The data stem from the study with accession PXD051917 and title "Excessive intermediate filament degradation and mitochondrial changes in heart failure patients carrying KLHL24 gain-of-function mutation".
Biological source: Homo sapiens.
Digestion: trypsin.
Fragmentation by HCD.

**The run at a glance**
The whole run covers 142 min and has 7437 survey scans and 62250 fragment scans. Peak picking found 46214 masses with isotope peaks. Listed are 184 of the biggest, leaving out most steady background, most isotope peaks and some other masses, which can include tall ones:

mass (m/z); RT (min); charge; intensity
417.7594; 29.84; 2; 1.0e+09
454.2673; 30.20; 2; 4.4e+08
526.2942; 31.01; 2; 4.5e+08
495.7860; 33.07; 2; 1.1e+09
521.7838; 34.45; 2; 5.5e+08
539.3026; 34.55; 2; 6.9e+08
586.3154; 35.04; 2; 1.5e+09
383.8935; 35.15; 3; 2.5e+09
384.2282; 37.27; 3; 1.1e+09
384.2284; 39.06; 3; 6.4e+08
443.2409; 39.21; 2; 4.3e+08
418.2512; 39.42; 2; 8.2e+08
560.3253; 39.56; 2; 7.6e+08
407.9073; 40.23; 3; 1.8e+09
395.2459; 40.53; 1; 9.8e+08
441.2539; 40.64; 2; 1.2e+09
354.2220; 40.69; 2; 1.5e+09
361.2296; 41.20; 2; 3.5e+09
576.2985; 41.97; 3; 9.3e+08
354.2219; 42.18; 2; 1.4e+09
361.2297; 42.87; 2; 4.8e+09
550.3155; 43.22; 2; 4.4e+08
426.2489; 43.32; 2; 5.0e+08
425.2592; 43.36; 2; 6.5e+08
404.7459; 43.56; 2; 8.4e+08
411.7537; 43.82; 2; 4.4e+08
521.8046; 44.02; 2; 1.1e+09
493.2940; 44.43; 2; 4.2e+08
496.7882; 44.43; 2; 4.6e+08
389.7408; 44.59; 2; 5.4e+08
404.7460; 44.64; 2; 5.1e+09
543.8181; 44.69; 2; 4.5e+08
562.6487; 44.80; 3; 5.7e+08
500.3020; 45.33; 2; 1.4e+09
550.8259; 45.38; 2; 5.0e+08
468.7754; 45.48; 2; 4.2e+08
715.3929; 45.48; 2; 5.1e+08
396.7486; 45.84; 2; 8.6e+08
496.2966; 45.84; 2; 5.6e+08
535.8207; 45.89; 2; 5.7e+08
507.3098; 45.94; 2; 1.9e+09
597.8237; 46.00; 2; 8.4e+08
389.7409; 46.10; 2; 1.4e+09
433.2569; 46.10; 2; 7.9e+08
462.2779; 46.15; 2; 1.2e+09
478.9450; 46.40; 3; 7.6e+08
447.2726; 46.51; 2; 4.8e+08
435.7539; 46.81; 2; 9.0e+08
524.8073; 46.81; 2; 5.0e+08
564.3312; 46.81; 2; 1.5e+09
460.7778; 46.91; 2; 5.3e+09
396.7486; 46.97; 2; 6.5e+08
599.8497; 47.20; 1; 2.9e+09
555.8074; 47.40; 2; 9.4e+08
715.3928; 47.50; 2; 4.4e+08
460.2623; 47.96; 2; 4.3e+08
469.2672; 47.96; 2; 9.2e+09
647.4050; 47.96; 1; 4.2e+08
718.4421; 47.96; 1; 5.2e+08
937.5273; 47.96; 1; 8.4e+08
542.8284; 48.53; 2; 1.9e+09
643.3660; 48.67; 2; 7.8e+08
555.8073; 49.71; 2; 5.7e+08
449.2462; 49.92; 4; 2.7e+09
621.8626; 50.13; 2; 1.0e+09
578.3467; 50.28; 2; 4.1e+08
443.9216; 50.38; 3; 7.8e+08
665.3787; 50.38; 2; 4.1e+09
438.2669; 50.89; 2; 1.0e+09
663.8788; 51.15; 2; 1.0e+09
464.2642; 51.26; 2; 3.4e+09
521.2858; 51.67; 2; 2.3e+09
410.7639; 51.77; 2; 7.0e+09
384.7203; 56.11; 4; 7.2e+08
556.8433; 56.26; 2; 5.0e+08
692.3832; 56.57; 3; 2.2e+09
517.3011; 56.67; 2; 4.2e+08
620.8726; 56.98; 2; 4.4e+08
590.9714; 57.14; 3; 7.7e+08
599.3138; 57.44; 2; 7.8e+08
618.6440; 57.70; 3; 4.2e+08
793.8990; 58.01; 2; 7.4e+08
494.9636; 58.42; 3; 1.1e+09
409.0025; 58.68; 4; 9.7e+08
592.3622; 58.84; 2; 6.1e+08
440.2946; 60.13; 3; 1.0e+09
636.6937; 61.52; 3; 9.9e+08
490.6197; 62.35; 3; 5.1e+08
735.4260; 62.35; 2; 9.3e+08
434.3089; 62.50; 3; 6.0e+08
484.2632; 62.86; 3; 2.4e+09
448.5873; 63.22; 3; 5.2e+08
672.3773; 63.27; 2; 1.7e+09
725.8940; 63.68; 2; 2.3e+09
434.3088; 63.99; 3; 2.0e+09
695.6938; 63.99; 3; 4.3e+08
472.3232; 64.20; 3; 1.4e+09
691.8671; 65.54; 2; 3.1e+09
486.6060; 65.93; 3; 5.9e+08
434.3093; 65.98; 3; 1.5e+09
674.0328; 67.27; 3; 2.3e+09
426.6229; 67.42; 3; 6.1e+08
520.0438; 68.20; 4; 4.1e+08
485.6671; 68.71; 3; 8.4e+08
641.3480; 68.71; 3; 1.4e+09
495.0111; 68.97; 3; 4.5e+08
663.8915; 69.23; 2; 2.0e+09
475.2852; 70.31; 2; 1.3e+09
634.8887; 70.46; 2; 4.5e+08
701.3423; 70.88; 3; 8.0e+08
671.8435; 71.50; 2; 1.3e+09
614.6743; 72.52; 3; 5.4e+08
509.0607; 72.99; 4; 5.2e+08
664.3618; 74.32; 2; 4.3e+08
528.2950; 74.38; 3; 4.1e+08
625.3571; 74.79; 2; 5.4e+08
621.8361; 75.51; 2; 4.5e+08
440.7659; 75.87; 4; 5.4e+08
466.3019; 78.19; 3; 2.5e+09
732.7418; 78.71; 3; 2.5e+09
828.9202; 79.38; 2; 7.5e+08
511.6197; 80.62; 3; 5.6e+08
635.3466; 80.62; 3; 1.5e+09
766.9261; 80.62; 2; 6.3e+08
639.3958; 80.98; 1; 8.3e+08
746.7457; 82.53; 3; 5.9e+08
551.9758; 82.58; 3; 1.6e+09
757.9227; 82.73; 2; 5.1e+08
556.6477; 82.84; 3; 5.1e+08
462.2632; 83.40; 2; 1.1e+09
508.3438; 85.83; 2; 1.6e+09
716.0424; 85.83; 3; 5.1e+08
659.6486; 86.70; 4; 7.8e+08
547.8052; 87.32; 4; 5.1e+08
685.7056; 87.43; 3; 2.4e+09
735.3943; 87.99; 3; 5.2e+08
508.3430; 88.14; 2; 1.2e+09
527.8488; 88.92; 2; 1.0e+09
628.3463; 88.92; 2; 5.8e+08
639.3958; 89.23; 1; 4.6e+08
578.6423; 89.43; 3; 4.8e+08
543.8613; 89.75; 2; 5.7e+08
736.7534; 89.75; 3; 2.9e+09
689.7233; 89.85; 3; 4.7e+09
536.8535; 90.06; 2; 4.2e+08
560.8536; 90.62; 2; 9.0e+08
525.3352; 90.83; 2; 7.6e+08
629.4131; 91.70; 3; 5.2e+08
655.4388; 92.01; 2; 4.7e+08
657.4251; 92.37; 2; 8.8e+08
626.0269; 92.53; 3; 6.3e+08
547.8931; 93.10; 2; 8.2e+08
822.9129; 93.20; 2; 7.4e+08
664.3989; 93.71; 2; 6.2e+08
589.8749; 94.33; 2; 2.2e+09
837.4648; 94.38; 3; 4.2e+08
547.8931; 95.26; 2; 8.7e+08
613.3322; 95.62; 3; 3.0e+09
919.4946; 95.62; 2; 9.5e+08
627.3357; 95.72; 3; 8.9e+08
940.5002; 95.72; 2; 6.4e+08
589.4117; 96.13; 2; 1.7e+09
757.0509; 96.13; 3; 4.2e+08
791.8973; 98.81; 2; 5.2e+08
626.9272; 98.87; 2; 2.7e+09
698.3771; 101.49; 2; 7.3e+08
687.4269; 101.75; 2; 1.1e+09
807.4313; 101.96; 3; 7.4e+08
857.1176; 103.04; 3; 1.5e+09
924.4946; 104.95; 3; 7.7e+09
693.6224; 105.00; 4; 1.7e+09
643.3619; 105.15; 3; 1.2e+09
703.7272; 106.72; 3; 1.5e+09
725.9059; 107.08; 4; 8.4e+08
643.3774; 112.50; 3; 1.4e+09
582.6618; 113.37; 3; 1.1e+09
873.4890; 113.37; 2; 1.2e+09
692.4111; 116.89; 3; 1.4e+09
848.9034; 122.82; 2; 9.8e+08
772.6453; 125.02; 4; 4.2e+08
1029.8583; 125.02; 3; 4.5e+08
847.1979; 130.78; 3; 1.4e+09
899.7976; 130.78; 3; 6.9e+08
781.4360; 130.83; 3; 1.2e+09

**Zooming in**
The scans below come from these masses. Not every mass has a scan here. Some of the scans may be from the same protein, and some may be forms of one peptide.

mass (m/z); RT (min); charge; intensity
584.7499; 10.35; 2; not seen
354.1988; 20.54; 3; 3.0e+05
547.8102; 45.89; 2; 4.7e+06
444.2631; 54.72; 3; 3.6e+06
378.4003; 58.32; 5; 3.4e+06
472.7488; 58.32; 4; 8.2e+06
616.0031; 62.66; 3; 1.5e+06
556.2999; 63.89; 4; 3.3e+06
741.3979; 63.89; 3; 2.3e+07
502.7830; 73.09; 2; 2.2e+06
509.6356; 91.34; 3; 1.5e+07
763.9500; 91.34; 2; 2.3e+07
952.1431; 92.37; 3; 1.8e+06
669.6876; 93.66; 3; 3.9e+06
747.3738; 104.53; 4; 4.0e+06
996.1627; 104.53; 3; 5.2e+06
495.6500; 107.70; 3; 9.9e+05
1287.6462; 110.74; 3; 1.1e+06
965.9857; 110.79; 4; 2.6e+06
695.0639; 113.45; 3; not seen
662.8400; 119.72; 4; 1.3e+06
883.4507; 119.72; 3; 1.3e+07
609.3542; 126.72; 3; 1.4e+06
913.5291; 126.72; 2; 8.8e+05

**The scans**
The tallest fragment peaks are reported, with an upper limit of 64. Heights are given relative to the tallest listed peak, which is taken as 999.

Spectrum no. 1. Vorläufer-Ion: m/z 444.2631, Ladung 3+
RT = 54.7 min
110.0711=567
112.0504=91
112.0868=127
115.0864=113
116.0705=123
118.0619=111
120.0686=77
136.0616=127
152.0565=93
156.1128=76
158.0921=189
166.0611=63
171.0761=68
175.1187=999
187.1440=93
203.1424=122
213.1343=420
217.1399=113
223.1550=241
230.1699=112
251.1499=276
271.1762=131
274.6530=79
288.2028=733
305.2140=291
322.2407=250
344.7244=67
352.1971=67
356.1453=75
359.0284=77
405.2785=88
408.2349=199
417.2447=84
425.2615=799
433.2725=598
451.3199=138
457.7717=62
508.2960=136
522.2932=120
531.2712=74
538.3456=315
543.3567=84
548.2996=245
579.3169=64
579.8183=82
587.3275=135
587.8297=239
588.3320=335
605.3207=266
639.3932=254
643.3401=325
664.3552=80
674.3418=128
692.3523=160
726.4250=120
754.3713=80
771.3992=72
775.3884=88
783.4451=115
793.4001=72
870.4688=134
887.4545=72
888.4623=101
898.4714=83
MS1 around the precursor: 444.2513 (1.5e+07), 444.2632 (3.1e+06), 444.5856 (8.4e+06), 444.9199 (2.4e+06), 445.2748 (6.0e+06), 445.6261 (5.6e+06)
Matches:
1. [TMTpro]-RVQPEELR 0.99
Identified fragments:
y1: 175.1187
y2: 288.2028
y5: 643.3401
cleaved tag: 305.2140
y1-NH3: 158.0921
y7: 870.4688
y2-NH3: 271.1762
Imm-R-NH3: 112.0868
b6²⁺: 522.2932
y3: 417.2447
b2-NH3: 543.3567
y6-NH3: 754.3713
internal PEE: 356.1453
y6: 771.3992
b3²⁺: 344.7244
b5²⁺: 457.7717
Likely co-fragmented peptide: [TMTpro]-QDGSTIHIR [z=3] - y3 425.2615, y4 538.3456, b2 548.2996, b3 605.3207, y5 639.3932, b4 692.3523, y6 726.4250, y7 783.4451, b5 793.4001, y8 898.4714

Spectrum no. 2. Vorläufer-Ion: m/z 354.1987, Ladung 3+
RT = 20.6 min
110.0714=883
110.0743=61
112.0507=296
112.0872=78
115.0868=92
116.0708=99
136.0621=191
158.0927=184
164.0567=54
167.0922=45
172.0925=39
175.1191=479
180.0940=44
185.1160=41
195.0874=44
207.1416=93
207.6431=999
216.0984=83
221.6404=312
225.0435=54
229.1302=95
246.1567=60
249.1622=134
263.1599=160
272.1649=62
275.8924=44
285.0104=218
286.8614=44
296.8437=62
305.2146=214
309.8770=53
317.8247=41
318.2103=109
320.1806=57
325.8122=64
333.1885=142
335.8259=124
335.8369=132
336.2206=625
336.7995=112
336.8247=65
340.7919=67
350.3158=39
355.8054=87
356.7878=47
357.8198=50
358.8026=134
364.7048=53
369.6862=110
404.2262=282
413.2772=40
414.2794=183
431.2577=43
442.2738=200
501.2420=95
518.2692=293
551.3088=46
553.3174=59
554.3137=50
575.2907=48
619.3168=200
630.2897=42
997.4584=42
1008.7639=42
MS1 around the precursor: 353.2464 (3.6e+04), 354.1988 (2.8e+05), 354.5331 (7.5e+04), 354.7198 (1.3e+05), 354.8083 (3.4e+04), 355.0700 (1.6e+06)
Matches:
1. [TMTpro]-HTNASAR 0.99
Identified fragments:
Imm-H: 110.0714
y1: 175.1191
b1²⁺: 221.6404
y5: 518.2692
y4: 404.2262
cleaved tag: 305.2146
y6: 619.3168
b1: 442.2738
y1-NH3: 158.0927
a1: 414.2794
b2-H2O²⁺: 263.1599
y3: 333.1885
y5-NH3: 501.2420
y2-NH3: 229.1302
internal TN: 216.0984
Imm-R-NH3: 112.0872
b2²⁺: 272.1649
y2: 246.1567
b3-H2O²⁺: 320.1806
b4²⁺: 364.7048

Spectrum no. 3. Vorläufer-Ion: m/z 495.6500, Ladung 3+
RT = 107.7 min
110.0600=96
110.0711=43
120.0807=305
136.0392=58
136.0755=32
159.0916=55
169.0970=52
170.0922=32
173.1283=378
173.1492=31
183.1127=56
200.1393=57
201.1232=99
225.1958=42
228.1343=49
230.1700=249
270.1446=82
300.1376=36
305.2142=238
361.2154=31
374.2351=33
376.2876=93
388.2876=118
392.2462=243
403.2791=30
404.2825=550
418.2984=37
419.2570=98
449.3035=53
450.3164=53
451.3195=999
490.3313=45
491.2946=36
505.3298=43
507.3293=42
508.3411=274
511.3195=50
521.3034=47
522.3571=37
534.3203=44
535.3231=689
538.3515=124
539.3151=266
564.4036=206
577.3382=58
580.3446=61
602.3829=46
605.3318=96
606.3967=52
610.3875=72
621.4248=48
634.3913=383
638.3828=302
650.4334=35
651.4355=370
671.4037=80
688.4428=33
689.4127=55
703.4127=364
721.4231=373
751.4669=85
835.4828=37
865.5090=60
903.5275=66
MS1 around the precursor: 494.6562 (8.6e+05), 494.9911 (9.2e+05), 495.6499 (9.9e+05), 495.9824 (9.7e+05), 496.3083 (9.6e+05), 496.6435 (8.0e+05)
Matches:
1. [TMTpro]-VMVSISLK[TMTpro] 0.99
Identified fragments:
y1: 451.3195
b2: 535.3231
b1: 404.2825
b3: 634.3913
internal SI-CO: 173.1283
b4: 721.4231
y3: 651.4355
b4-H2O: 703.4127
cleaved tag: 305.2142
y2: 564.4036
internal SI: 201.1232
a1: 376.2876
b6-H2O: 903.5275
internal SI-H2O: 183.1127
a3: 606.3967
a2: 507.3293
Likely co-fragmented peptide: [TMTpro]-SFVLNLGK[TMTpro] [z=3] - y2 508.3411, b2 539.3151, y3 621.4248, b3 638.3828, b4 751.4669, b5 865.5090

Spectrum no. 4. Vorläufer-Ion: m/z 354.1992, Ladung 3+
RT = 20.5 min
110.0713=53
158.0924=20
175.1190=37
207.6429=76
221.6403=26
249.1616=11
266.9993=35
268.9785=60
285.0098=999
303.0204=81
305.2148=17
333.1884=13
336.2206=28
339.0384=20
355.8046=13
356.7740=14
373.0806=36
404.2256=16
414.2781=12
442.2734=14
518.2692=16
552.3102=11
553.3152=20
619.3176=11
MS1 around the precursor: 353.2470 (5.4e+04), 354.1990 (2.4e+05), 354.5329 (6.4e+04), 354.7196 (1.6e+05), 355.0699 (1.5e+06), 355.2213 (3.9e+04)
Same precursor as scan 2 and at about the same time. Recurring here: scan 2's b1, b1²⁺, y1, y3, y4, y5 and y6.
Matches:
1. [TMTpro]-HTNASAR 0.90
Identified fragments:
Imm-H: 110.0713
y1: 175.1190
b1²⁺: 221.6403
y1-NH3: 158.0924
cleaved tag: 305.2148
y4: 404.2256
y5: 518.2692
b1: 442.2734
y3: 333.1884
a1: 414.2781
y6: 619.3176

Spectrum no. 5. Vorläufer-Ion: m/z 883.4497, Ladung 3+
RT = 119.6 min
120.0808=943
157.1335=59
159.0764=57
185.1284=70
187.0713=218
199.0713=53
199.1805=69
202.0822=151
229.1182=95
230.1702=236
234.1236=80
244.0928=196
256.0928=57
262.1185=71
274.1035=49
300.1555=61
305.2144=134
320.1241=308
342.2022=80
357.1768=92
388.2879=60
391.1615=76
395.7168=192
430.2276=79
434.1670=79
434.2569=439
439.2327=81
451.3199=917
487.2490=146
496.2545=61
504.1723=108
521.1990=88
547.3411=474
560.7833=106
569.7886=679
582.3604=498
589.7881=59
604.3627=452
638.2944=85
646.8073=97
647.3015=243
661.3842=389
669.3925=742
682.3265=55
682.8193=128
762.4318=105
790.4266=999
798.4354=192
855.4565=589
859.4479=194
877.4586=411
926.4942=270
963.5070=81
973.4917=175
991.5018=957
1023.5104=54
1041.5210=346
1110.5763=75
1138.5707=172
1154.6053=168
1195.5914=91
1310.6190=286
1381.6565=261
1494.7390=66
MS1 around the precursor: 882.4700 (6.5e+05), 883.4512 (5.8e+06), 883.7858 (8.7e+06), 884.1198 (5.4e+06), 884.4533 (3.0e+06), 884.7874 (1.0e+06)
Matches:
1. [TMTpro]-ELGGESNFGDALLDAGESMK[TMTpro] 0.99
Identified fragments:
b5: 790.4266
b7: 991.5018
Imm-F: 120.0808
y1: 451.3199
y3: 669.3925
y5: 855.4565
y2: 582.3604
b2: 547.3411
b3: 604.3627
b1: 434.2569
b6: 877.4586
b4: 661.3842
y7: 1041.5210
internal FGD: 320.1241
b10: 1310.6190
y6: 926.4942
b11: 1381.6565
internal GE: 187.0713
internal GGE: 244.0928
b6-H2O: 859.4479
y4: 798.4354
b7-H2O: 973.4917
b8: 1138.5707
y8: 1154.6053
internal SN: 202.0822
cleaved tag: 305.2144
a5: 762.4318
internal LD: 229.1182
internal LGGE: 357.1768
b9: 1195.5914
a7: 963.5070
internal NF-CO: 234.1236
internal LLD: 342.2022
internal NFGD: 434.1670
internal FGDA: 391.1615
a8: 1110.5763
internal NF: 262.1185
internal AL: 185.1284
b12: 1494.7390
internal DAL: 300.1555
internal AL-CO: 157.1335
internal GES-H2O: 256.0928
internal GE-CO: 159.0764
y7-H2O: 1023.5104
internal GES: 274.1035

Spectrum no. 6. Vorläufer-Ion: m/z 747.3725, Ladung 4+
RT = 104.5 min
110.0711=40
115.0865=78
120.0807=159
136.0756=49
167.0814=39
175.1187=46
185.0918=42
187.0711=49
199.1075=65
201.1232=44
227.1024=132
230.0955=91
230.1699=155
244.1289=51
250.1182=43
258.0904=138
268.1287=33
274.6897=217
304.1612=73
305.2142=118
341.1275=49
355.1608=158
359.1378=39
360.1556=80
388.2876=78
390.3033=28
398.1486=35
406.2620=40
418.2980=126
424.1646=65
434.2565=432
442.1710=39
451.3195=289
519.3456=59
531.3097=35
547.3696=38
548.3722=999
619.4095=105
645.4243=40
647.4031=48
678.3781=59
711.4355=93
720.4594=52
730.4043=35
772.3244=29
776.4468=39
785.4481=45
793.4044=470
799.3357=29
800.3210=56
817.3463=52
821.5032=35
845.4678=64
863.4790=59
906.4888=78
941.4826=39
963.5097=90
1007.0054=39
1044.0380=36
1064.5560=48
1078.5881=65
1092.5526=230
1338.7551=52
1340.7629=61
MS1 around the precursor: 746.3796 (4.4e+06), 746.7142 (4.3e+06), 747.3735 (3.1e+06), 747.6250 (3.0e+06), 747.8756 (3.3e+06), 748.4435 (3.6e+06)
Matches:
1. [TMTpro]-EPFDLGEPEQSNGGFPC[Carbamidomethyl]TTAPK[TMTpro] 0.99
Identified fragments:
y2: 548.3722
b4: 793.4044
b1: 434.2565
y1: 451.3195
b7: 1092.5526
y2²⁺: 274.6897
Imm-F: 120.0807
internal PEQ: 355.1608
internal PC[Carbamidomethyl]: 258.0904
internal EP: 227.1024
cleaved tag: 305.2142
y3: 619.4095
internal PC[Carbamidomethyl]-CO: 230.0955
b6: 963.5097
internal PFD: 360.1556
b5: 906.4888
internal EP-CO: 199.1075
y7: 1078.5881
b3: 678.3781
y4: 720.4594
internal PC[Carbamidomethyl]T-H2O: 341.1275
internal GE: 187.0711
a7: 1064.5560
a1: 406.2620
internal PC[Carbamidomethyl]T: 359.1378
b2: 531.3097
y5: 821.5032

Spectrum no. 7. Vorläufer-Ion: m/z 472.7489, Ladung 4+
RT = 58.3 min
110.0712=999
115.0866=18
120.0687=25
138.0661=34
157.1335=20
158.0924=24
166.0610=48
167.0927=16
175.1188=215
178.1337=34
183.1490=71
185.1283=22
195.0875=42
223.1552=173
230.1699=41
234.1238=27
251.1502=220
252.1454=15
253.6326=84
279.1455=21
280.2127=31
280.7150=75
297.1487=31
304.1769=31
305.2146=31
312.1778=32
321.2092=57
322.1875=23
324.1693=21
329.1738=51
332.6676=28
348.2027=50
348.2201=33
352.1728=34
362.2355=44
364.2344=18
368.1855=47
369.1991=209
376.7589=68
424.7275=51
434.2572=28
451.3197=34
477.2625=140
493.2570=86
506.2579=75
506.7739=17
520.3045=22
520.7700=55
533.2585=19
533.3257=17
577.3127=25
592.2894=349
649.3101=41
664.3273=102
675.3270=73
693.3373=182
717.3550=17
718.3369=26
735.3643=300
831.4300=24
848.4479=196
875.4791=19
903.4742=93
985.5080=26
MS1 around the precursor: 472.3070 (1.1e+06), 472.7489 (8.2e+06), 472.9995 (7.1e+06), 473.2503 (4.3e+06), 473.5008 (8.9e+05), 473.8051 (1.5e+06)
Matches:
1. [TMTpro]-GDDTPLHLAASHGHR 0.99
Identified fragments:
Imm-H: 110.0712
b3: 592.2894
y7: 735.3643
internal LH: 251.1502
y1: 175.1188
y3: 369.1991
y8: 848.4479
b4: 693.3373
internal LH-CO: 223.1552
b2: 477.2625
y6: 664.3273
b6: 903.4742
y9²⁺: 493.2570
y4²⁺: 253.6326
y4: 506.2579
b4-H2O: 675.3270
b7²⁺: 520.7700
y8²⁺: 424.7275
y9³⁺: 329.1738
internal PLH: 348.2027
y7²⁺: 368.1855
b1: 362.2355
internal HG: 195.0875
y3-NH3: 352.1728
y2: 312.1778
y5²⁺: 297.1487
cleaved tag: 305.2146
y6²⁺: 332.6676
y9: 985.5080
y7-NH3: 718.3369
b8²⁺: 577.3127
y1-NH3: 158.0924
internal HLA: 322.1875
internal LA: 185.1283
internal LA-CO: 157.1335
a6: 875.4791
internal LHL: 364.2344
y7-H2O: 717.3550
internal HG-CO: 167.0927

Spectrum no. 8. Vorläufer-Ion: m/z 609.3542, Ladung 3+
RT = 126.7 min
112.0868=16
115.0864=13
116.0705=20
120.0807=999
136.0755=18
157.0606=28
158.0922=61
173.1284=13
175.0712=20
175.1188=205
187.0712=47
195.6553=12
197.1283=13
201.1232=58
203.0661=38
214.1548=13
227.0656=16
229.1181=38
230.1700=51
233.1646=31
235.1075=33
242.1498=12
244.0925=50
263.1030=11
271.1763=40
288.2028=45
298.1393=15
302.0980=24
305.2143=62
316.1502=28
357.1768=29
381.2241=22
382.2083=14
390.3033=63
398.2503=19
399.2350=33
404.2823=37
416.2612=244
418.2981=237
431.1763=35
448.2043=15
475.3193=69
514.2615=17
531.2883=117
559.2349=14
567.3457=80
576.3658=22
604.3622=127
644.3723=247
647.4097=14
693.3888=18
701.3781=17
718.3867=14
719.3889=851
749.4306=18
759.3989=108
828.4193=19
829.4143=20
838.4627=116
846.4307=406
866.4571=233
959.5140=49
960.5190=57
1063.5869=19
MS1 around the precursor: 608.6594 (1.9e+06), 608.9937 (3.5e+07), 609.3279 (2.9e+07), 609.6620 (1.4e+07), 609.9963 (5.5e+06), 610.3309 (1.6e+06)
Matches:
1. [TMTpro]-VYPVSGGLSNLLFR 0.85
2. [TMTpro]-VYPVSGGLSNLFLR 0.05
The order of two neighbouring residues is in doubt.
Identified fragments, assuming the first:
Imm-F: 120.0807
y1: 175.1188
b2: 567.3457
cleaved tag: 305.2143
y1-NH3: 158.0922
b1: 404.2823
y10: 1063.5869
y6: 749.4306
Imm-Y: 136.0755
Imm-R-NH3: 112.0868
Likely co-fragmented peptide: [TMTpro]-IGEDFISDLDQLR [z=3] - y2 288.2028, y3 416.2612, b2 475.3193, y4 531.2883, b3 604.3622, y5 644.3723, b4 719.3889, y6 759.3989, y7 846.4307, b5 866.4571, y8 959.5140

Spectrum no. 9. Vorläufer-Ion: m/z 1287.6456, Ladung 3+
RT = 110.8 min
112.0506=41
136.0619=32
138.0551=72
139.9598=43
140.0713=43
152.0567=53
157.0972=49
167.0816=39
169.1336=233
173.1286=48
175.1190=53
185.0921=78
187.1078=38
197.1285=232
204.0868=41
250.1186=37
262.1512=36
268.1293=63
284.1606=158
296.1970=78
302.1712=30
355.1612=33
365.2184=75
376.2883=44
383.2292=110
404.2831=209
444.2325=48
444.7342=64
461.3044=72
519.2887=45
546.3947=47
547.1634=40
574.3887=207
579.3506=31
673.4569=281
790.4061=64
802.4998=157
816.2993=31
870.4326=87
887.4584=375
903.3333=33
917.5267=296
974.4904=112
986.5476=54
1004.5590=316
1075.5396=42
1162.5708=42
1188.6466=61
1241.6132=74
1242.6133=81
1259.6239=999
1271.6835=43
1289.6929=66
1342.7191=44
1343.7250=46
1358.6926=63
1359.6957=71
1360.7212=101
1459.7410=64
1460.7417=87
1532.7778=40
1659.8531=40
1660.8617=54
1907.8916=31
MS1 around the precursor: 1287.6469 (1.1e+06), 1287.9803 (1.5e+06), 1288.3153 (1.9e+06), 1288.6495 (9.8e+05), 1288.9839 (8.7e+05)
Matches:
1. [TMTpro]-VGLVEDSPSTAGDGDDSPVVSLTVPSTSPPSSSGLSR 0.99
Identified fragments:
y13: 1259.6239
y9: 887.4584
b7: 1004.5590
b6: 917.5267
b4: 673.4569
internal PV-CO: 169.1336
internal PV: 197.1285
b1: 404.2831
b3: 574.3887
internal SPV: 284.1606
b5: 802.4998
y10: 974.4904
internal SPVV: 383.2292
b11: 1360.7212
y9-NH3: 870.4326
y15 isotope: 1460.7417
y13-H2O isotope: 1242.6133
internal PVV: 296.1970
internal SP: 185.0921
y13-H2O: 1241.6132
b2: 461.3044
y14 isotope: 1359.6957
b10: 1289.6929
y8: 790.4061
y15: 1459.7410
y14: 1358.6926
b9: 1188.6466
y17 isotope: 1660.8617
b7-H2O: 986.5476
y1: 175.1190
internal SP-CO: 157.0972
y9²⁺: 444.2325
a3: 546.3947
b11-H2O isotope: 1343.7250
y5: 519.2887
b11-H2O: 1342.7191
a1: 376.2883
b10-H2O: 1271.6835
y11: 1075.5396
y12: 1162.5708
y17: 1659.8531
b13: 1532.7778
internal SP-H2O: 167.0816
internal VS: 187.1078
y2: 262.1512
internal SLT: 302.1712

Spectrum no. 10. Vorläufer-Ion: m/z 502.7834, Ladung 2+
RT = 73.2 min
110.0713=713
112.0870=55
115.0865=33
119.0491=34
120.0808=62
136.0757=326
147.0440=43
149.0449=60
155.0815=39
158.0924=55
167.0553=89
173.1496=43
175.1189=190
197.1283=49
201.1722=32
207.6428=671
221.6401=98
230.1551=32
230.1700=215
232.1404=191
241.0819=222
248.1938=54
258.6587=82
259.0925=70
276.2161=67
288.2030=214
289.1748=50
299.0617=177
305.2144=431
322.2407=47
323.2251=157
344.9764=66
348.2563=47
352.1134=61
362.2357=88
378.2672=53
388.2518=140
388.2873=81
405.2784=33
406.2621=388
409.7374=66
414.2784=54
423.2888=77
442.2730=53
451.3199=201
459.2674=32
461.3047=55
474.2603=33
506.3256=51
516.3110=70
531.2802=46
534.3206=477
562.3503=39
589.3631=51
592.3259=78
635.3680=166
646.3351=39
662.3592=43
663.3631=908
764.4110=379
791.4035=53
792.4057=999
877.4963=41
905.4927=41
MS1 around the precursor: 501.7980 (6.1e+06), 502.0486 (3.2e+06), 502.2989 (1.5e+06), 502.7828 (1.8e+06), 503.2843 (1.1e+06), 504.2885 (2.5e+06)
Matches: none found

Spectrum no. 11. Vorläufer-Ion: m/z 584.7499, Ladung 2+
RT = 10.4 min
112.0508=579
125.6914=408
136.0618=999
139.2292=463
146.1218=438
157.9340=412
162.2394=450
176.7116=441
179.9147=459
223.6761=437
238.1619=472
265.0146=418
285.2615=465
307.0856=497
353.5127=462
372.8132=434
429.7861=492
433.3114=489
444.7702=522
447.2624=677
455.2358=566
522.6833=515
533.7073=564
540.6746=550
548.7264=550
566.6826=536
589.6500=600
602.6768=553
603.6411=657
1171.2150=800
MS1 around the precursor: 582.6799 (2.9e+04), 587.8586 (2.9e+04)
Matches: none found

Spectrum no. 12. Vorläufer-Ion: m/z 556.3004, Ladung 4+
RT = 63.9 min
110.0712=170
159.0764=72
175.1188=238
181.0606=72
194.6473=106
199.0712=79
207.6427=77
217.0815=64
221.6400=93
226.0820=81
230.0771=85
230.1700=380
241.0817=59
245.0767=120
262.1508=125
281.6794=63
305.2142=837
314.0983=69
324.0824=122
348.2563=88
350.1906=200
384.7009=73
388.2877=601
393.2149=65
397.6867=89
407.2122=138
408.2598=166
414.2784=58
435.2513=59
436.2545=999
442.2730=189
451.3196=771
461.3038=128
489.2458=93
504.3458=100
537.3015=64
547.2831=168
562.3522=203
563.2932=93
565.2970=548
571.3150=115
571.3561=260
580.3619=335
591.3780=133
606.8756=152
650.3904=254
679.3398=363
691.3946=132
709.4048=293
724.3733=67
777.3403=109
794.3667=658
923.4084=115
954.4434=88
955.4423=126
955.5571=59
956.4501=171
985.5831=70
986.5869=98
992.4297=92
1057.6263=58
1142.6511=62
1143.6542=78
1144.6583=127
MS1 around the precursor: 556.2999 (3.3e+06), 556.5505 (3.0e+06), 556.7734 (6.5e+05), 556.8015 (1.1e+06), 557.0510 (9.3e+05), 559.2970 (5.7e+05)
Matches:
1. [TMTpro]-MENDESAK[TMTpro]EEK[TMTpro] 0.99
Identified fragments:
b1: 436.2545
cleaved tag: 305.2142
y1: 451.3196
b4: 794.3667
b2: 565.2970
b3: 679.3398
y2: 580.3619
y3: 709.4048
y4²⁺: 571.3561
y6²⁺: 650.3904
y2-H2O: 562.3522
b2-H2O: 547.2831
a1: 408.2598
y5²⁺: 606.8756
internal SAK[TMTpro]: 591.3780
y3-H2O: 691.3946
internal DE: 245.0767
b5: 923.4084
b4-NH3: 777.3403
internal AK[TMTpro]: 504.3458
b6-H2O: 992.4297
internal ND: 230.0771
internal ES-H2O: 199.0712
internal SA: 159.0764
internal ES: 217.0815
a2: 537.3015
y2-H2O²⁺: 281.6794

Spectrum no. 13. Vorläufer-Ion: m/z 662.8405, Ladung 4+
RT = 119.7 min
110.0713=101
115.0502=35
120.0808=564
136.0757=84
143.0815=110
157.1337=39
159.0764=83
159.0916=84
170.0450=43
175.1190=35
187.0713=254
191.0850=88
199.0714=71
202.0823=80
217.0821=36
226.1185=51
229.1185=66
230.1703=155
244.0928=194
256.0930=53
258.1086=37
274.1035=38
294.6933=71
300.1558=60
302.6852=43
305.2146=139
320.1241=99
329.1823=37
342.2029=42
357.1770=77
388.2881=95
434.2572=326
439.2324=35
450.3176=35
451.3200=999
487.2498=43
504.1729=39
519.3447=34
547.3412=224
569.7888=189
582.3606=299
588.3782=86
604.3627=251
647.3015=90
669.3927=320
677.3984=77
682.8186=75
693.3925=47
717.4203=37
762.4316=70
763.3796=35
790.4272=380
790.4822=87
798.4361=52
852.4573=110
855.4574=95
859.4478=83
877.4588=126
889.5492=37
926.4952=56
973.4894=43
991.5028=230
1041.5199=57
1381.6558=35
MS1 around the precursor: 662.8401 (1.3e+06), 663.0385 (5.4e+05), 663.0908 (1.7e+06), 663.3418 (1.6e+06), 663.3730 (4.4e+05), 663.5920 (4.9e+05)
Same neutral mass as scan 5, in a different charge state and at about the same time. Shared peaks include scan 5's b11, y1, y2, y3, y4, y5, y6 and y7.
Matches:
1. [TMTpro]-ELGGESNFGDALLDAGESMK[TMTpro] 0.99
Identified fragments:
y1: 451.3200
Imm-F: 120.0808
b5: 790.4272
b1: 434.2572
y3: 669.3927
y2: 582.3606
internal GE: 187.0713
b3: 604.3627
b7: 991.5028
b2: 547.3412
internal GGE: 244.0928
cleaved tag: 305.2146
b6: 877.4588
internal FGD: 320.1241
y5: 855.4574
b6-H2O: 859.4478
internal GE-CO: 159.0764
internal SN: 202.0823
internal LGGE: 357.1770
internal ES-H2O: 199.0714
a5: 762.4316
internal LD: 229.1185
internal DAL: 300.1558
y7: 1041.5199
y6: 926.4952
internal GES-H2O: 256.0930
y4: 798.4361
b7-H2O: 973.4894
internal LLD: 342.2029
internal GES: 274.1035
internal AGE: 258.1086
internal ES: 217.0821
b11: 1381.6558
internal GG: 115.0502
a2: 519.3447

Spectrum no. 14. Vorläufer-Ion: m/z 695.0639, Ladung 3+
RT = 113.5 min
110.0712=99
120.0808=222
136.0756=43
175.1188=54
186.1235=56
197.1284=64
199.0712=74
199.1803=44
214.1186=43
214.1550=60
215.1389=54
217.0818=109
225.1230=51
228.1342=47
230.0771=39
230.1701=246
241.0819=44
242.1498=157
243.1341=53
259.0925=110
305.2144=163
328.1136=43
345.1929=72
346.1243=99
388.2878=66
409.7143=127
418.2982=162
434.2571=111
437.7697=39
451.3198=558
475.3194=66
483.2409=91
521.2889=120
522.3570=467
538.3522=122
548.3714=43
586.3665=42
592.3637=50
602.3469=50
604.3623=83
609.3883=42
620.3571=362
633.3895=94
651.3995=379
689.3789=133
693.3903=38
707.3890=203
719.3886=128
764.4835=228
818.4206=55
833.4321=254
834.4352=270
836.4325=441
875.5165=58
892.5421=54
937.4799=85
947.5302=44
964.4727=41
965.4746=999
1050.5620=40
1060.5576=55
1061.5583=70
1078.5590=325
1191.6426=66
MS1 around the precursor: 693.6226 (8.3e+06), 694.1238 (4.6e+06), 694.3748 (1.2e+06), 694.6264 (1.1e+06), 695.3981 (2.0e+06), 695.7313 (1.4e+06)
Matches:
1. [TMTpro]-ESVSEELLQLEAK[TMTpro] 0.99
Identified fragments:
b6: 965.4746
y1: 451.3198
y2: 522.3570
b5: 836.4325
y3: 651.3995
b3: 620.3571
b7: 1078.5590
y4: 764.4835
b4: 707.3890
cleaved tag: 305.2144
internal LQ: 242.1498
b2: 521.2889
b1: 434.2571
internal EE: 259.0925
internal SE: 217.0818
internal SEE: 346.1243
y3-H2O: 633.3895
a6: 937.4799
internal SE-H2O: 199.0712
b7-H2O isotope: 1061.5583
b8: 1191.6426
internal LQ-CO: 214.1550
y5-NH3: 875.5165
b7-H2O: 1060.5576
b5-H2O: 818.4206
y5: 892.5421
internal EL-CO: 215.1389
internal EL: 243.1341
internal EL-H2O: 225.1230
a3: 592.3637
b3-H2O: 602.3469
internal EE-H2O: 241.0819
internal SEE-H2O: 328.1136
a7: 1050.5620
y5-H2O²⁺: 437.7697
Likely co-fragmented peptide: [TMTpro]-LGEDNINVVEGNEQFISASK[TMTpro] [z=4] - b2 475.3194, y2 538.3522, b3 604.3623, y3 609.3883, b4 719.3886, b5 833.4321

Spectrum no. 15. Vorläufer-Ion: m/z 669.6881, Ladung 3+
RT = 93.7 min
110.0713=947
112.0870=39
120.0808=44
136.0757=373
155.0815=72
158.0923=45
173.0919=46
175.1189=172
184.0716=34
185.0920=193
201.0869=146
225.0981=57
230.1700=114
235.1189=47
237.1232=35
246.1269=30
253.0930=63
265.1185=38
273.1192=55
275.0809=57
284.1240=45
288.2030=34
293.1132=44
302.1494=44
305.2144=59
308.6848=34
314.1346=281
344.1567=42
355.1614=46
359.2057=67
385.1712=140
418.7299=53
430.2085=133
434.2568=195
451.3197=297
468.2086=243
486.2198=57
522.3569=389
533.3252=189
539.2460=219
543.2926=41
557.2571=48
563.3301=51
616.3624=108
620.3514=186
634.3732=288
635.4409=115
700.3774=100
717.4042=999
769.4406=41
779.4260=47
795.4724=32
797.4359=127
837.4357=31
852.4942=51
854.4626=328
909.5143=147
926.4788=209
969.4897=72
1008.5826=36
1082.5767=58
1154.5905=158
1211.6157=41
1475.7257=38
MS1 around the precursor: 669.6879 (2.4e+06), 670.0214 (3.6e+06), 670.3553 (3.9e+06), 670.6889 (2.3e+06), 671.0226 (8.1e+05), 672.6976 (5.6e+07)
Matches:
1. [Acetyl]-AAEATAVAGSGAVGGC[Carbamidomethyl]LAK[TMTpro] 0.99
Identified fragments:
y2: 522.3569
y1: 451.3197
b3: 314.1346
b5-H2O: 468.2086
b6-H2O: 539.2460
b2: 185.0920
y6: 909.5143
b4: 385.1712
y3: 635.4409
cleaved tag: 305.2144
b5: 486.2198
internal GGC[Carbamidomethyl]: 275.0809
internal AGSG: 273.1192
y5: 852.4942
b6: 557.2571
y7: 1008.5826
y4: 795.4724

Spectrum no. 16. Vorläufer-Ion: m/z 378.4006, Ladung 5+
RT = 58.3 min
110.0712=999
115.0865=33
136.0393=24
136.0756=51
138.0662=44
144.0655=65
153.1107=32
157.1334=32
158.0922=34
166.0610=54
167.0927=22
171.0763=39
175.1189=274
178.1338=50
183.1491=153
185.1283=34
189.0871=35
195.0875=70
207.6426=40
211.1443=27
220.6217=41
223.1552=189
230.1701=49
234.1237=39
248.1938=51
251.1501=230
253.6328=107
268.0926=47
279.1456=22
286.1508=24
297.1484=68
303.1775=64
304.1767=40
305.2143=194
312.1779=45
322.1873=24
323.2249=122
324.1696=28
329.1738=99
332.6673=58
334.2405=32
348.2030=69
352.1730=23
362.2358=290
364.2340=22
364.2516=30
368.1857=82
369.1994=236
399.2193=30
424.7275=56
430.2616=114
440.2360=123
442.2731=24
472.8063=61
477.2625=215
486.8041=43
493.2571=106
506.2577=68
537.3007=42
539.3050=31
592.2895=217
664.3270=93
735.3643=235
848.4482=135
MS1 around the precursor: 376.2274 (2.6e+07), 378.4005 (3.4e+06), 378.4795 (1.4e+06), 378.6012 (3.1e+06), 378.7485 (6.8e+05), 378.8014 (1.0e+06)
Same neutral mass as scan 7, at another charge and at about the same time. The peaks in common include that scan's y6, y6²⁺, y7, y7²⁺, y8, y8²⁺, y9²⁺ and y9³⁺.
Matches:
1. [TMTpro]-GDDTPLHLAASHGHR 0.99
Identified fragments:
Imm-H: 110.0712
b1: 362.2358
y1: 175.1189
y3: 369.1994
y7: 735.3643
internal LH: 251.1501
b3: 592.2895
b2: 477.2625
cleaved tag: 305.2143
internal LH-CO: 223.1552
internal PL-CO: 183.1491
y8: 848.4482
y4²⁺: 253.6328
y9²⁺: 493.2571
y9³⁺: 329.1738
y6: 664.3270
y7²⁺: 368.1857
internal HG: 195.0875
internal PLH: 348.2030
y4: 506.2577
y5²⁺: 297.1484
y6²⁺: 332.6673
y8²⁺: 424.7275
y2: 312.1779
y1-NH3: 158.0922
internal LA: 185.1283
internal LA-CO: 157.1334
a1: 334.2405
y11³⁺: 399.2193
internal PL: 211.1443
internal HLA: 322.1873
y3-NH3: 352.1730
internal LHL: 364.2340
internal HG-CO: 167.0927

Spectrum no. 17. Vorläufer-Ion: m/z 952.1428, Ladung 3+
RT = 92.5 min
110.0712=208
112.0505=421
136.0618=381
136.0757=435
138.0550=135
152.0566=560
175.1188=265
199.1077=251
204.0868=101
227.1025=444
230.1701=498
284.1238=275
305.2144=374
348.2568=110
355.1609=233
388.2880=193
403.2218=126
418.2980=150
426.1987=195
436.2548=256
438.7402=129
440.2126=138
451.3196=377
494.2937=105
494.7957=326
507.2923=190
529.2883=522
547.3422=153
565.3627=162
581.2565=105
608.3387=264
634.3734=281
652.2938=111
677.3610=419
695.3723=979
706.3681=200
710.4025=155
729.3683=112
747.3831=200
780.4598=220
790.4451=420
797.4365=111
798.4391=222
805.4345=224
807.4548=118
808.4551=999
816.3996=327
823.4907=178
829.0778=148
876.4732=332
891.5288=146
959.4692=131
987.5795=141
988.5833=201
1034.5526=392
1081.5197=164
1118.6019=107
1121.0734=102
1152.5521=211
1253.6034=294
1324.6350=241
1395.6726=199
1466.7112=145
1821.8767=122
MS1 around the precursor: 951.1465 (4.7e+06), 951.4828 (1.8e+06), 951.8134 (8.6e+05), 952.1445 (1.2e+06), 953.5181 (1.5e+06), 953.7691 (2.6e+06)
Matches:
1. [TMTpro]-MATSIPEPEGAAAATAQHSAEPWAR 0.99
Identified fragments:
b5: 808.4551
b4: 695.3723
y4: 529.2883
internal PE: 227.1025
b5-H2O: 790.4451
b4-H2O: 677.3610
b7: 1034.5526
cleaved tag: 305.2144
y7: 816.3996
y11: 1253.6034
internal PEG: 284.1238
y1: 175.1188
b3: 608.3387
b1: 436.2548
internal PE-CO: 199.1077
y12: 1324.6350
internal PEGA: 355.1609
a5: 780.4598
y10: 1152.5521
Imm-H: 110.0712
y13: 1395.6726
internal PEGAA: 426.1987
b2: 507.2923
y9: 1081.5197
y14: 1466.7112
y6: 729.3683
internal PEPEGA: 581.2565

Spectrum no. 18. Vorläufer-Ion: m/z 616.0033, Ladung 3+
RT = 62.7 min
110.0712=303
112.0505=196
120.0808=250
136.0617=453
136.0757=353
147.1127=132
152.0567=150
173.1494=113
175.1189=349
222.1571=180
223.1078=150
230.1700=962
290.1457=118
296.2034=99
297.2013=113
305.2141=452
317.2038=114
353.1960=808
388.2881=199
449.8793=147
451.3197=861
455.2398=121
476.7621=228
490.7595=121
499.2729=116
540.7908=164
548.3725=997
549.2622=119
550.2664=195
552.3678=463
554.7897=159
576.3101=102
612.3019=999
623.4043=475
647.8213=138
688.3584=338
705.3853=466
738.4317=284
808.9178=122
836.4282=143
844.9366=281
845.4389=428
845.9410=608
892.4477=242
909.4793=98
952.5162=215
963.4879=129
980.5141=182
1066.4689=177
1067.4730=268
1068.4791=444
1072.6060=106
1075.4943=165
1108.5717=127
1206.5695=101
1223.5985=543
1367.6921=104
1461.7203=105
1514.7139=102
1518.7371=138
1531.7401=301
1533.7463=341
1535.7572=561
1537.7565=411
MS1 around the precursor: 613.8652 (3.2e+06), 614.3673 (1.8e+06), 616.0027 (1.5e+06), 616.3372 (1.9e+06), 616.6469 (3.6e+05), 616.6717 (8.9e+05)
Matches:
1. [TMTpro]-REDFGAQDATK[TMTpro] 0.99
Identified fragments:
b8²⁺: 612.3019
y1: 451.3197
b3²⁺: 353.1960
b8: 1223.5985
y3: 623.4043
b3: 705.3853
y2: 552.3678
cleaved tag: 305.2141
b3-NH3: 688.3584
y4: 738.4317
Imm-F: 120.0808
b5-NH3: 892.4477
a6: 952.5162
b6: 980.5141
b7²⁺: 554.7897
b9²⁺: 647.8213
b6-NH3: 963.4879
b7: 1108.5717
b5²⁺: 455.2398
b6²⁺: 490.7595
b8-NH3: 1206.5695
b5: 909.4793

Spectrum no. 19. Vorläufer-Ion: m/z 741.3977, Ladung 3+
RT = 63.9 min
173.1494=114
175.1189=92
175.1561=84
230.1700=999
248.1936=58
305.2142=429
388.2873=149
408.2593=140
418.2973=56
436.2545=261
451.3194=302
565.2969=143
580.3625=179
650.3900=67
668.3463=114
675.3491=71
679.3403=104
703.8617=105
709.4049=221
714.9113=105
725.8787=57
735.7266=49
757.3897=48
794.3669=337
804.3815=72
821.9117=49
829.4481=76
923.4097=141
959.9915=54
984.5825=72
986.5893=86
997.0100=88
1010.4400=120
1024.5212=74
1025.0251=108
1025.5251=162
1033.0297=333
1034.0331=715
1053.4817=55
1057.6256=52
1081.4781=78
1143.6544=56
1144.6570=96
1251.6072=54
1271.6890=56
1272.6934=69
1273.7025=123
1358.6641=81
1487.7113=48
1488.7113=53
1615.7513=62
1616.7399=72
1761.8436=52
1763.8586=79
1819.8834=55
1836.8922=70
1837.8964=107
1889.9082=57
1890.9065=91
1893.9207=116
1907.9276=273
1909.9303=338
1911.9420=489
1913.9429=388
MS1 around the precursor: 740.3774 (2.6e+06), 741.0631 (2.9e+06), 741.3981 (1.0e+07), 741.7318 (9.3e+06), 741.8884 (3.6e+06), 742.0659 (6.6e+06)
The same neutral mass as scan 12, at another charge and at about the same time. The peaks in common include that scan's b2, b3, b4, b5, y1, y2, y3 and y6²⁺.
Matches:
1. [TMTpro]-MENDESAK[TMTpro]EEK[TMTpro] 0.99
Identified fragments:
cleaved tag: 305.2142
b4: 794.3669
y1: 451.3194
b1: 436.2545
y3: 709.4049
y2: 580.3625
b2: 565.2969
b5: 923.4097
a1: 408.2593
b6: 1010.4400
y7²⁺: 714.9113
b3: 679.3403
b7: 1081.4781
y9²⁺: 829.4481
y6²⁺: 650.3900
a7: 1053.4817
prec-NH3³⁺: 735.7266
b9²⁺: 821.9117
b8²⁺: 757.3897

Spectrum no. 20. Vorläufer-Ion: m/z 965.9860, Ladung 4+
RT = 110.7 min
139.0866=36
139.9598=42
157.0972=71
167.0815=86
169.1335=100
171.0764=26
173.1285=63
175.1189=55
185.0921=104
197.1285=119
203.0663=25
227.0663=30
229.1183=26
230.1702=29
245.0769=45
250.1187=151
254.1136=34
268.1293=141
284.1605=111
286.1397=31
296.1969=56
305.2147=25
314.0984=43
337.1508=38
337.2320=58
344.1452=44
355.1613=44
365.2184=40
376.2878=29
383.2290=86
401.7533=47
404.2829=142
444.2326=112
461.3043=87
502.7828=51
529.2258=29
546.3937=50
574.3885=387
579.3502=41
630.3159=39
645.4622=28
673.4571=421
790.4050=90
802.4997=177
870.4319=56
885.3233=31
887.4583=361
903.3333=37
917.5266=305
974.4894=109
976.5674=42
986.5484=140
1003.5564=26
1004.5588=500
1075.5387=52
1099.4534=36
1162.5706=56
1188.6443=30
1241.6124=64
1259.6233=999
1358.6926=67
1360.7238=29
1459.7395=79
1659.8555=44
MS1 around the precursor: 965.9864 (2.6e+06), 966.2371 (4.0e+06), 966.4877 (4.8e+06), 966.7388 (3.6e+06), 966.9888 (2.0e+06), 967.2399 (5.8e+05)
The same neutral mass as scan 9, in a different charge state and at about the same time. The peaks in common include that scan's y9²⁺, y10, y11, y12, y13, y14, y15 and y17.
Matches:
1. [TMTpro]-VGLVEDSPSTAGDGDDSPVVSLTVPSTSPPSSSGLSR 0.99
Identified fragments:
y13: 1259.6233
b7: 1004.5588
b4: 673.4571
b3: 574.3885
y9: 887.4583
b6: 917.5266
b5: 802.4997
b1: 404.2829
internal PST-H2O: 268.1293
b7-H2O: 986.5484
internal PV: 197.1285
y9²⁺: 444.2326
internal SPV: 284.1605
y10: 974.4894
internal SP: 185.0921
internal PV-CO: 169.1335
y8: 790.4050
b2: 461.3043
internal SP-H2O: 167.0815
internal SPVV: 383.2290
y15: 1459.7395
internal SP-CO: 157.0972
y14: 1358.6926
y13-H2O: 1241.6124
internal PVV: 296.1969
y12: 1162.5706
y9-NH3: 870.4319
y1: 175.1189
y11: 1075.5387
a3: 546.3937
internal ED: 245.0769
internal VED: 344.1452
y17: 1659.8555
a7: 976.5674
y13²⁺: 630.3159
internal PST: 286.1397
b9: 1188.6443
internal ED-H2O: 227.0663
a1: 376.2878
internal PSTAGD: 529.2258
b11: 1360.7238
a4: 645.4622
internal VE: 229.1183
cleaved tag: 305.2147
internal DS: 203.0663

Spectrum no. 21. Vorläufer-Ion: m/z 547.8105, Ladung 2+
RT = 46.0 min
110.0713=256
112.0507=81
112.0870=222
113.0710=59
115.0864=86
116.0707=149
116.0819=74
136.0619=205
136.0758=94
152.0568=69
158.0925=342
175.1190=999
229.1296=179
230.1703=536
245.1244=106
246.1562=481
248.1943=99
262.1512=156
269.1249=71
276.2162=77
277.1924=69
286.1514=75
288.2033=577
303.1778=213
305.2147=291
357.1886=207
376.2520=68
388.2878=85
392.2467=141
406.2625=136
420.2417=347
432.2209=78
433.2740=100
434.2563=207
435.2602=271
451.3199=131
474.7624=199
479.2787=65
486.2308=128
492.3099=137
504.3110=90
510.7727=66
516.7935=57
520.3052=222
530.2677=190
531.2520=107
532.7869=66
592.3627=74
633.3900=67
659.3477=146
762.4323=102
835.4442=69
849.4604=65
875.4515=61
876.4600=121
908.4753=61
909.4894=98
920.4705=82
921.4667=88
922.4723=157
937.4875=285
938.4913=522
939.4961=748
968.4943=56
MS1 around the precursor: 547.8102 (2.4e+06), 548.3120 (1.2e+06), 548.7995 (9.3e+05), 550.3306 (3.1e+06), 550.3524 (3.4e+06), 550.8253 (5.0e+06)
Matches:
1. [TMTpro]-SSLQEAR 0.95
Identified fragments:
y1: 175.1190
y2: 246.1562
y1-NH3: 158.0925
cleaved tag: 305.2147
Imm-R-NH3: 112.0870
y3-H2O: 357.1886
y2-NH3: 229.1296
b1: 392.2467
y4-NH3: 486.2308
b3: 592.3627
b2: 479.2787
b5: 849.4604

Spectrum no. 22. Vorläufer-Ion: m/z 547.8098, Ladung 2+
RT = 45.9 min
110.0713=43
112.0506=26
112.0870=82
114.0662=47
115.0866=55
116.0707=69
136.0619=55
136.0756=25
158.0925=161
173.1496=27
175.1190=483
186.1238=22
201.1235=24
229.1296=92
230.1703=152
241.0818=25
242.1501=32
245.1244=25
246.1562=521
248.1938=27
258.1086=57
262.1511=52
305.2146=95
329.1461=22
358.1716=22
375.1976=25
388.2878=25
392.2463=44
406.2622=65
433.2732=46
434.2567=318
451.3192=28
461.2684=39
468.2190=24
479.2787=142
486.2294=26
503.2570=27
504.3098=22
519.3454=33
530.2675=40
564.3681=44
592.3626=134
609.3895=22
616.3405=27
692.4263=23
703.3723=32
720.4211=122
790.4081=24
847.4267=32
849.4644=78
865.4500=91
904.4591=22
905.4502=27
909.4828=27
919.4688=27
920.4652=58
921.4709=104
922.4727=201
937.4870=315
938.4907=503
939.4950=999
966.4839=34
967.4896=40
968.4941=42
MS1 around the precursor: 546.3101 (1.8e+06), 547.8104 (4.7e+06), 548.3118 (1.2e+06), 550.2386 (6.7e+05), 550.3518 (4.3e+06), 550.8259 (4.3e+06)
The same precursor as scan 21 and at about the same time. Shared peaks include scan 21's b1, b2, b3, b5, y1 and y2.
Matches:
1. [TMTpro]-SSLQEAR 0.99
Identified fragments:
y2: 246.1562
y1: 175.1190
y1-NH3: 158.0925
b2: 479.2787
b3: 592.3626
b4: 720.4211
cleaved tag: 305.2146
y2-NH3: 229.1296
Imm-R-NH3: 112.0870
b5: 849.4644
a3: 564.3681
b1: 392.2463
b2-H2O: 461.2684
y6: 703.3723
y4: 503.2570
y5: 616.3405
y4-NH3: 486.2294
y3: 375.1976
a4: 692.4263
y3-NH3: 358.1716
internal QEA: 329.1461

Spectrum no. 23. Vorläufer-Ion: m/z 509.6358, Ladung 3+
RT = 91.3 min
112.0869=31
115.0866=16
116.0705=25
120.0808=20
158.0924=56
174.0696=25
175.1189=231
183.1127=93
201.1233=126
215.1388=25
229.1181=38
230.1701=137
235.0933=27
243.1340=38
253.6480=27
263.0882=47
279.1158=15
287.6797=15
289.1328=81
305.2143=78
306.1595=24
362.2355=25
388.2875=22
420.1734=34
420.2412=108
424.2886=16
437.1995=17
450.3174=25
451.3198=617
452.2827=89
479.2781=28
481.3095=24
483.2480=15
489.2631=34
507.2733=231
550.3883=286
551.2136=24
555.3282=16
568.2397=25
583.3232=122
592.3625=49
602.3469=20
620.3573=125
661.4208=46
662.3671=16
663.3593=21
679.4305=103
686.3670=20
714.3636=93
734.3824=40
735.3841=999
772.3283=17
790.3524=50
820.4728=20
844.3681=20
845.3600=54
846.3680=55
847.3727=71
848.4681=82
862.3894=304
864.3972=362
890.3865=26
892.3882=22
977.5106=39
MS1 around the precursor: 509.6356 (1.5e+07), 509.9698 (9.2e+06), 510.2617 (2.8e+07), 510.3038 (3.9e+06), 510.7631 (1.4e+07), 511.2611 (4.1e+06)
Matches:
1. [TMTpro]-DSLDIEVK[TMTpro] 0.99
Identified fragments:
b4: 735.3841
y1: 451.3198
y2: 550.3883
b2: 507.2733
internal SL: 201.1233
b3: 620.3573
b1: 420.2412
y3: 679.4305
internal SL-H2O: 183.1127
b5: 848.4681
cleaved tag: 305.2143
a3: 592.3625
y3-H2O: 661.4208
b6: 977.5106
internal LD: 229.1181
internal IE: 243.1340
b2-H2O: 489.2631
a2: 479.2781
internal IE-CO: 215.1388
a5: 820.4728
b3-H2O: 602.3469

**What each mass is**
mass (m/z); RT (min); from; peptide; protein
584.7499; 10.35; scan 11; not assigned; -
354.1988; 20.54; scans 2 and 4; [TMTpro]-HTNASAR; ARPC2
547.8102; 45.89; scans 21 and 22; [TMTpro]-SSLQEAR; EXTL3
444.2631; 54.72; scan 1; [TMTpro]-RVQPEELR; CHKB
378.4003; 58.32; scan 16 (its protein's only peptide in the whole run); [TMTpro]-GDDTPLHLAASHGHR; ILK (rests on one peptide)
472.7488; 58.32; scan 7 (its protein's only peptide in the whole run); [TMTpro]-GDDTPLHLAASHGHR; ILK (rests on one peptide)
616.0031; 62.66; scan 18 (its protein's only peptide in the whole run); [TMTpro]-REDFGAQDATK[TMTpro]; PIGN (rests on one peptide)
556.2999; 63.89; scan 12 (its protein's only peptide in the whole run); [TMTpro]-MENDESAK[TMTpro]EEK[TMTpro]; MYEF2 (rests on one peptide)
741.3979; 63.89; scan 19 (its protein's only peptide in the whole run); [TMTpro]-MENDESAK[TMTpro]EEK[TMTpro]; MYEF2 (rests on one peptide)
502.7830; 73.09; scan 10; not assigned; -
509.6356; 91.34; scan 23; [TMTpro]-DSLDIEVK[TMTpro]; SH3GL1 (or a close relative)
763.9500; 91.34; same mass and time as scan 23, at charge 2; [TMTpro]-DSLDIEVK[TMTpro]; SH3GL1 (or a close relative)
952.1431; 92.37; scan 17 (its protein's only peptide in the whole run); [TMTpro]-MATSIPEPEGAAAATAQHSAEPWAR; MAGED4 (rests on one peptide)
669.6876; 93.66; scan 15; [Acetyl]-AAEATAVAGSGAVGGC[Carbamidomethyl]LAK[TMTpro]; CHKB
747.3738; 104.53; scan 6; [TMTpro]-EPFDLGEPEQSNGGFPC[Carbamidomethyl]TTAPK[TMTpro]; SH3GL1
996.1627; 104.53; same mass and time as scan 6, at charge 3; [TMTpro]-EPFDLGEPEQSNGGFPC[Carbamidomethyl]TTAPK[TMTpro]; SH3GL1
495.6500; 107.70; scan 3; [TMTpro]-VMVSISLK[TMTpro]; ARPC2
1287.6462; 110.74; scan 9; [TMTpro]-VGLVEDSPSTAGDGDDSPVVSLTVPSTSPPSSSGLSR; PACS1
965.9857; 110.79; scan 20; [TMTpro]-VGLVEDSPSTAGDGDDSPVVSLTVPSTSPPSSSGLSR; PACS1
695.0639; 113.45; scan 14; [TMTpro]-ESVSEELLQLEAK[TMTpro]; EXTL3
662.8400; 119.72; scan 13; [TMTpro]-ELGGESNFGDALLDAGESMK[TMTpro]; SH3GL1
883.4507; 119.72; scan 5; [TMTpro]-ELGGESNFGDALLDAGESMK[TMTpro]; SH3GL1
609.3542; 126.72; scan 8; [TMTpro]-VYPVSGGLSNLLFR; CHKB
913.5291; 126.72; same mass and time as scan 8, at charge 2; [TMTpro]-VYPVSGGLSNLLFR; CHKB

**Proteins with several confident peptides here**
- Scans 1, 8 and 15: 3 peptides of Choline/ethanolamine kinase (CHKB, Q9Y259). These scans cover residues 2-20 and 63-84 of its 395 residues.
- Scans 2, 3 and 4: 2 peptides of Actin-related protein 2/3 complex subunit 2 (ARPC2, O15144). These scans cover residues 55-62 and 231-237 of its 300 residues.
- Scans 5, 6, 13 and 23: 3 peptides of Endophilin-A2 (SH3GL1, Q99961). These scans cover residues 103-122, 129-136 and 261-282 of its 368 residues. 1 of the peptides could also come from a close relative.
- Scans 14, 21 and 22: 2 peptides of Exostosin-like 3 (EXTL3, O43909). These scans cover residues 87-99 and 355-361 of its 919 residues.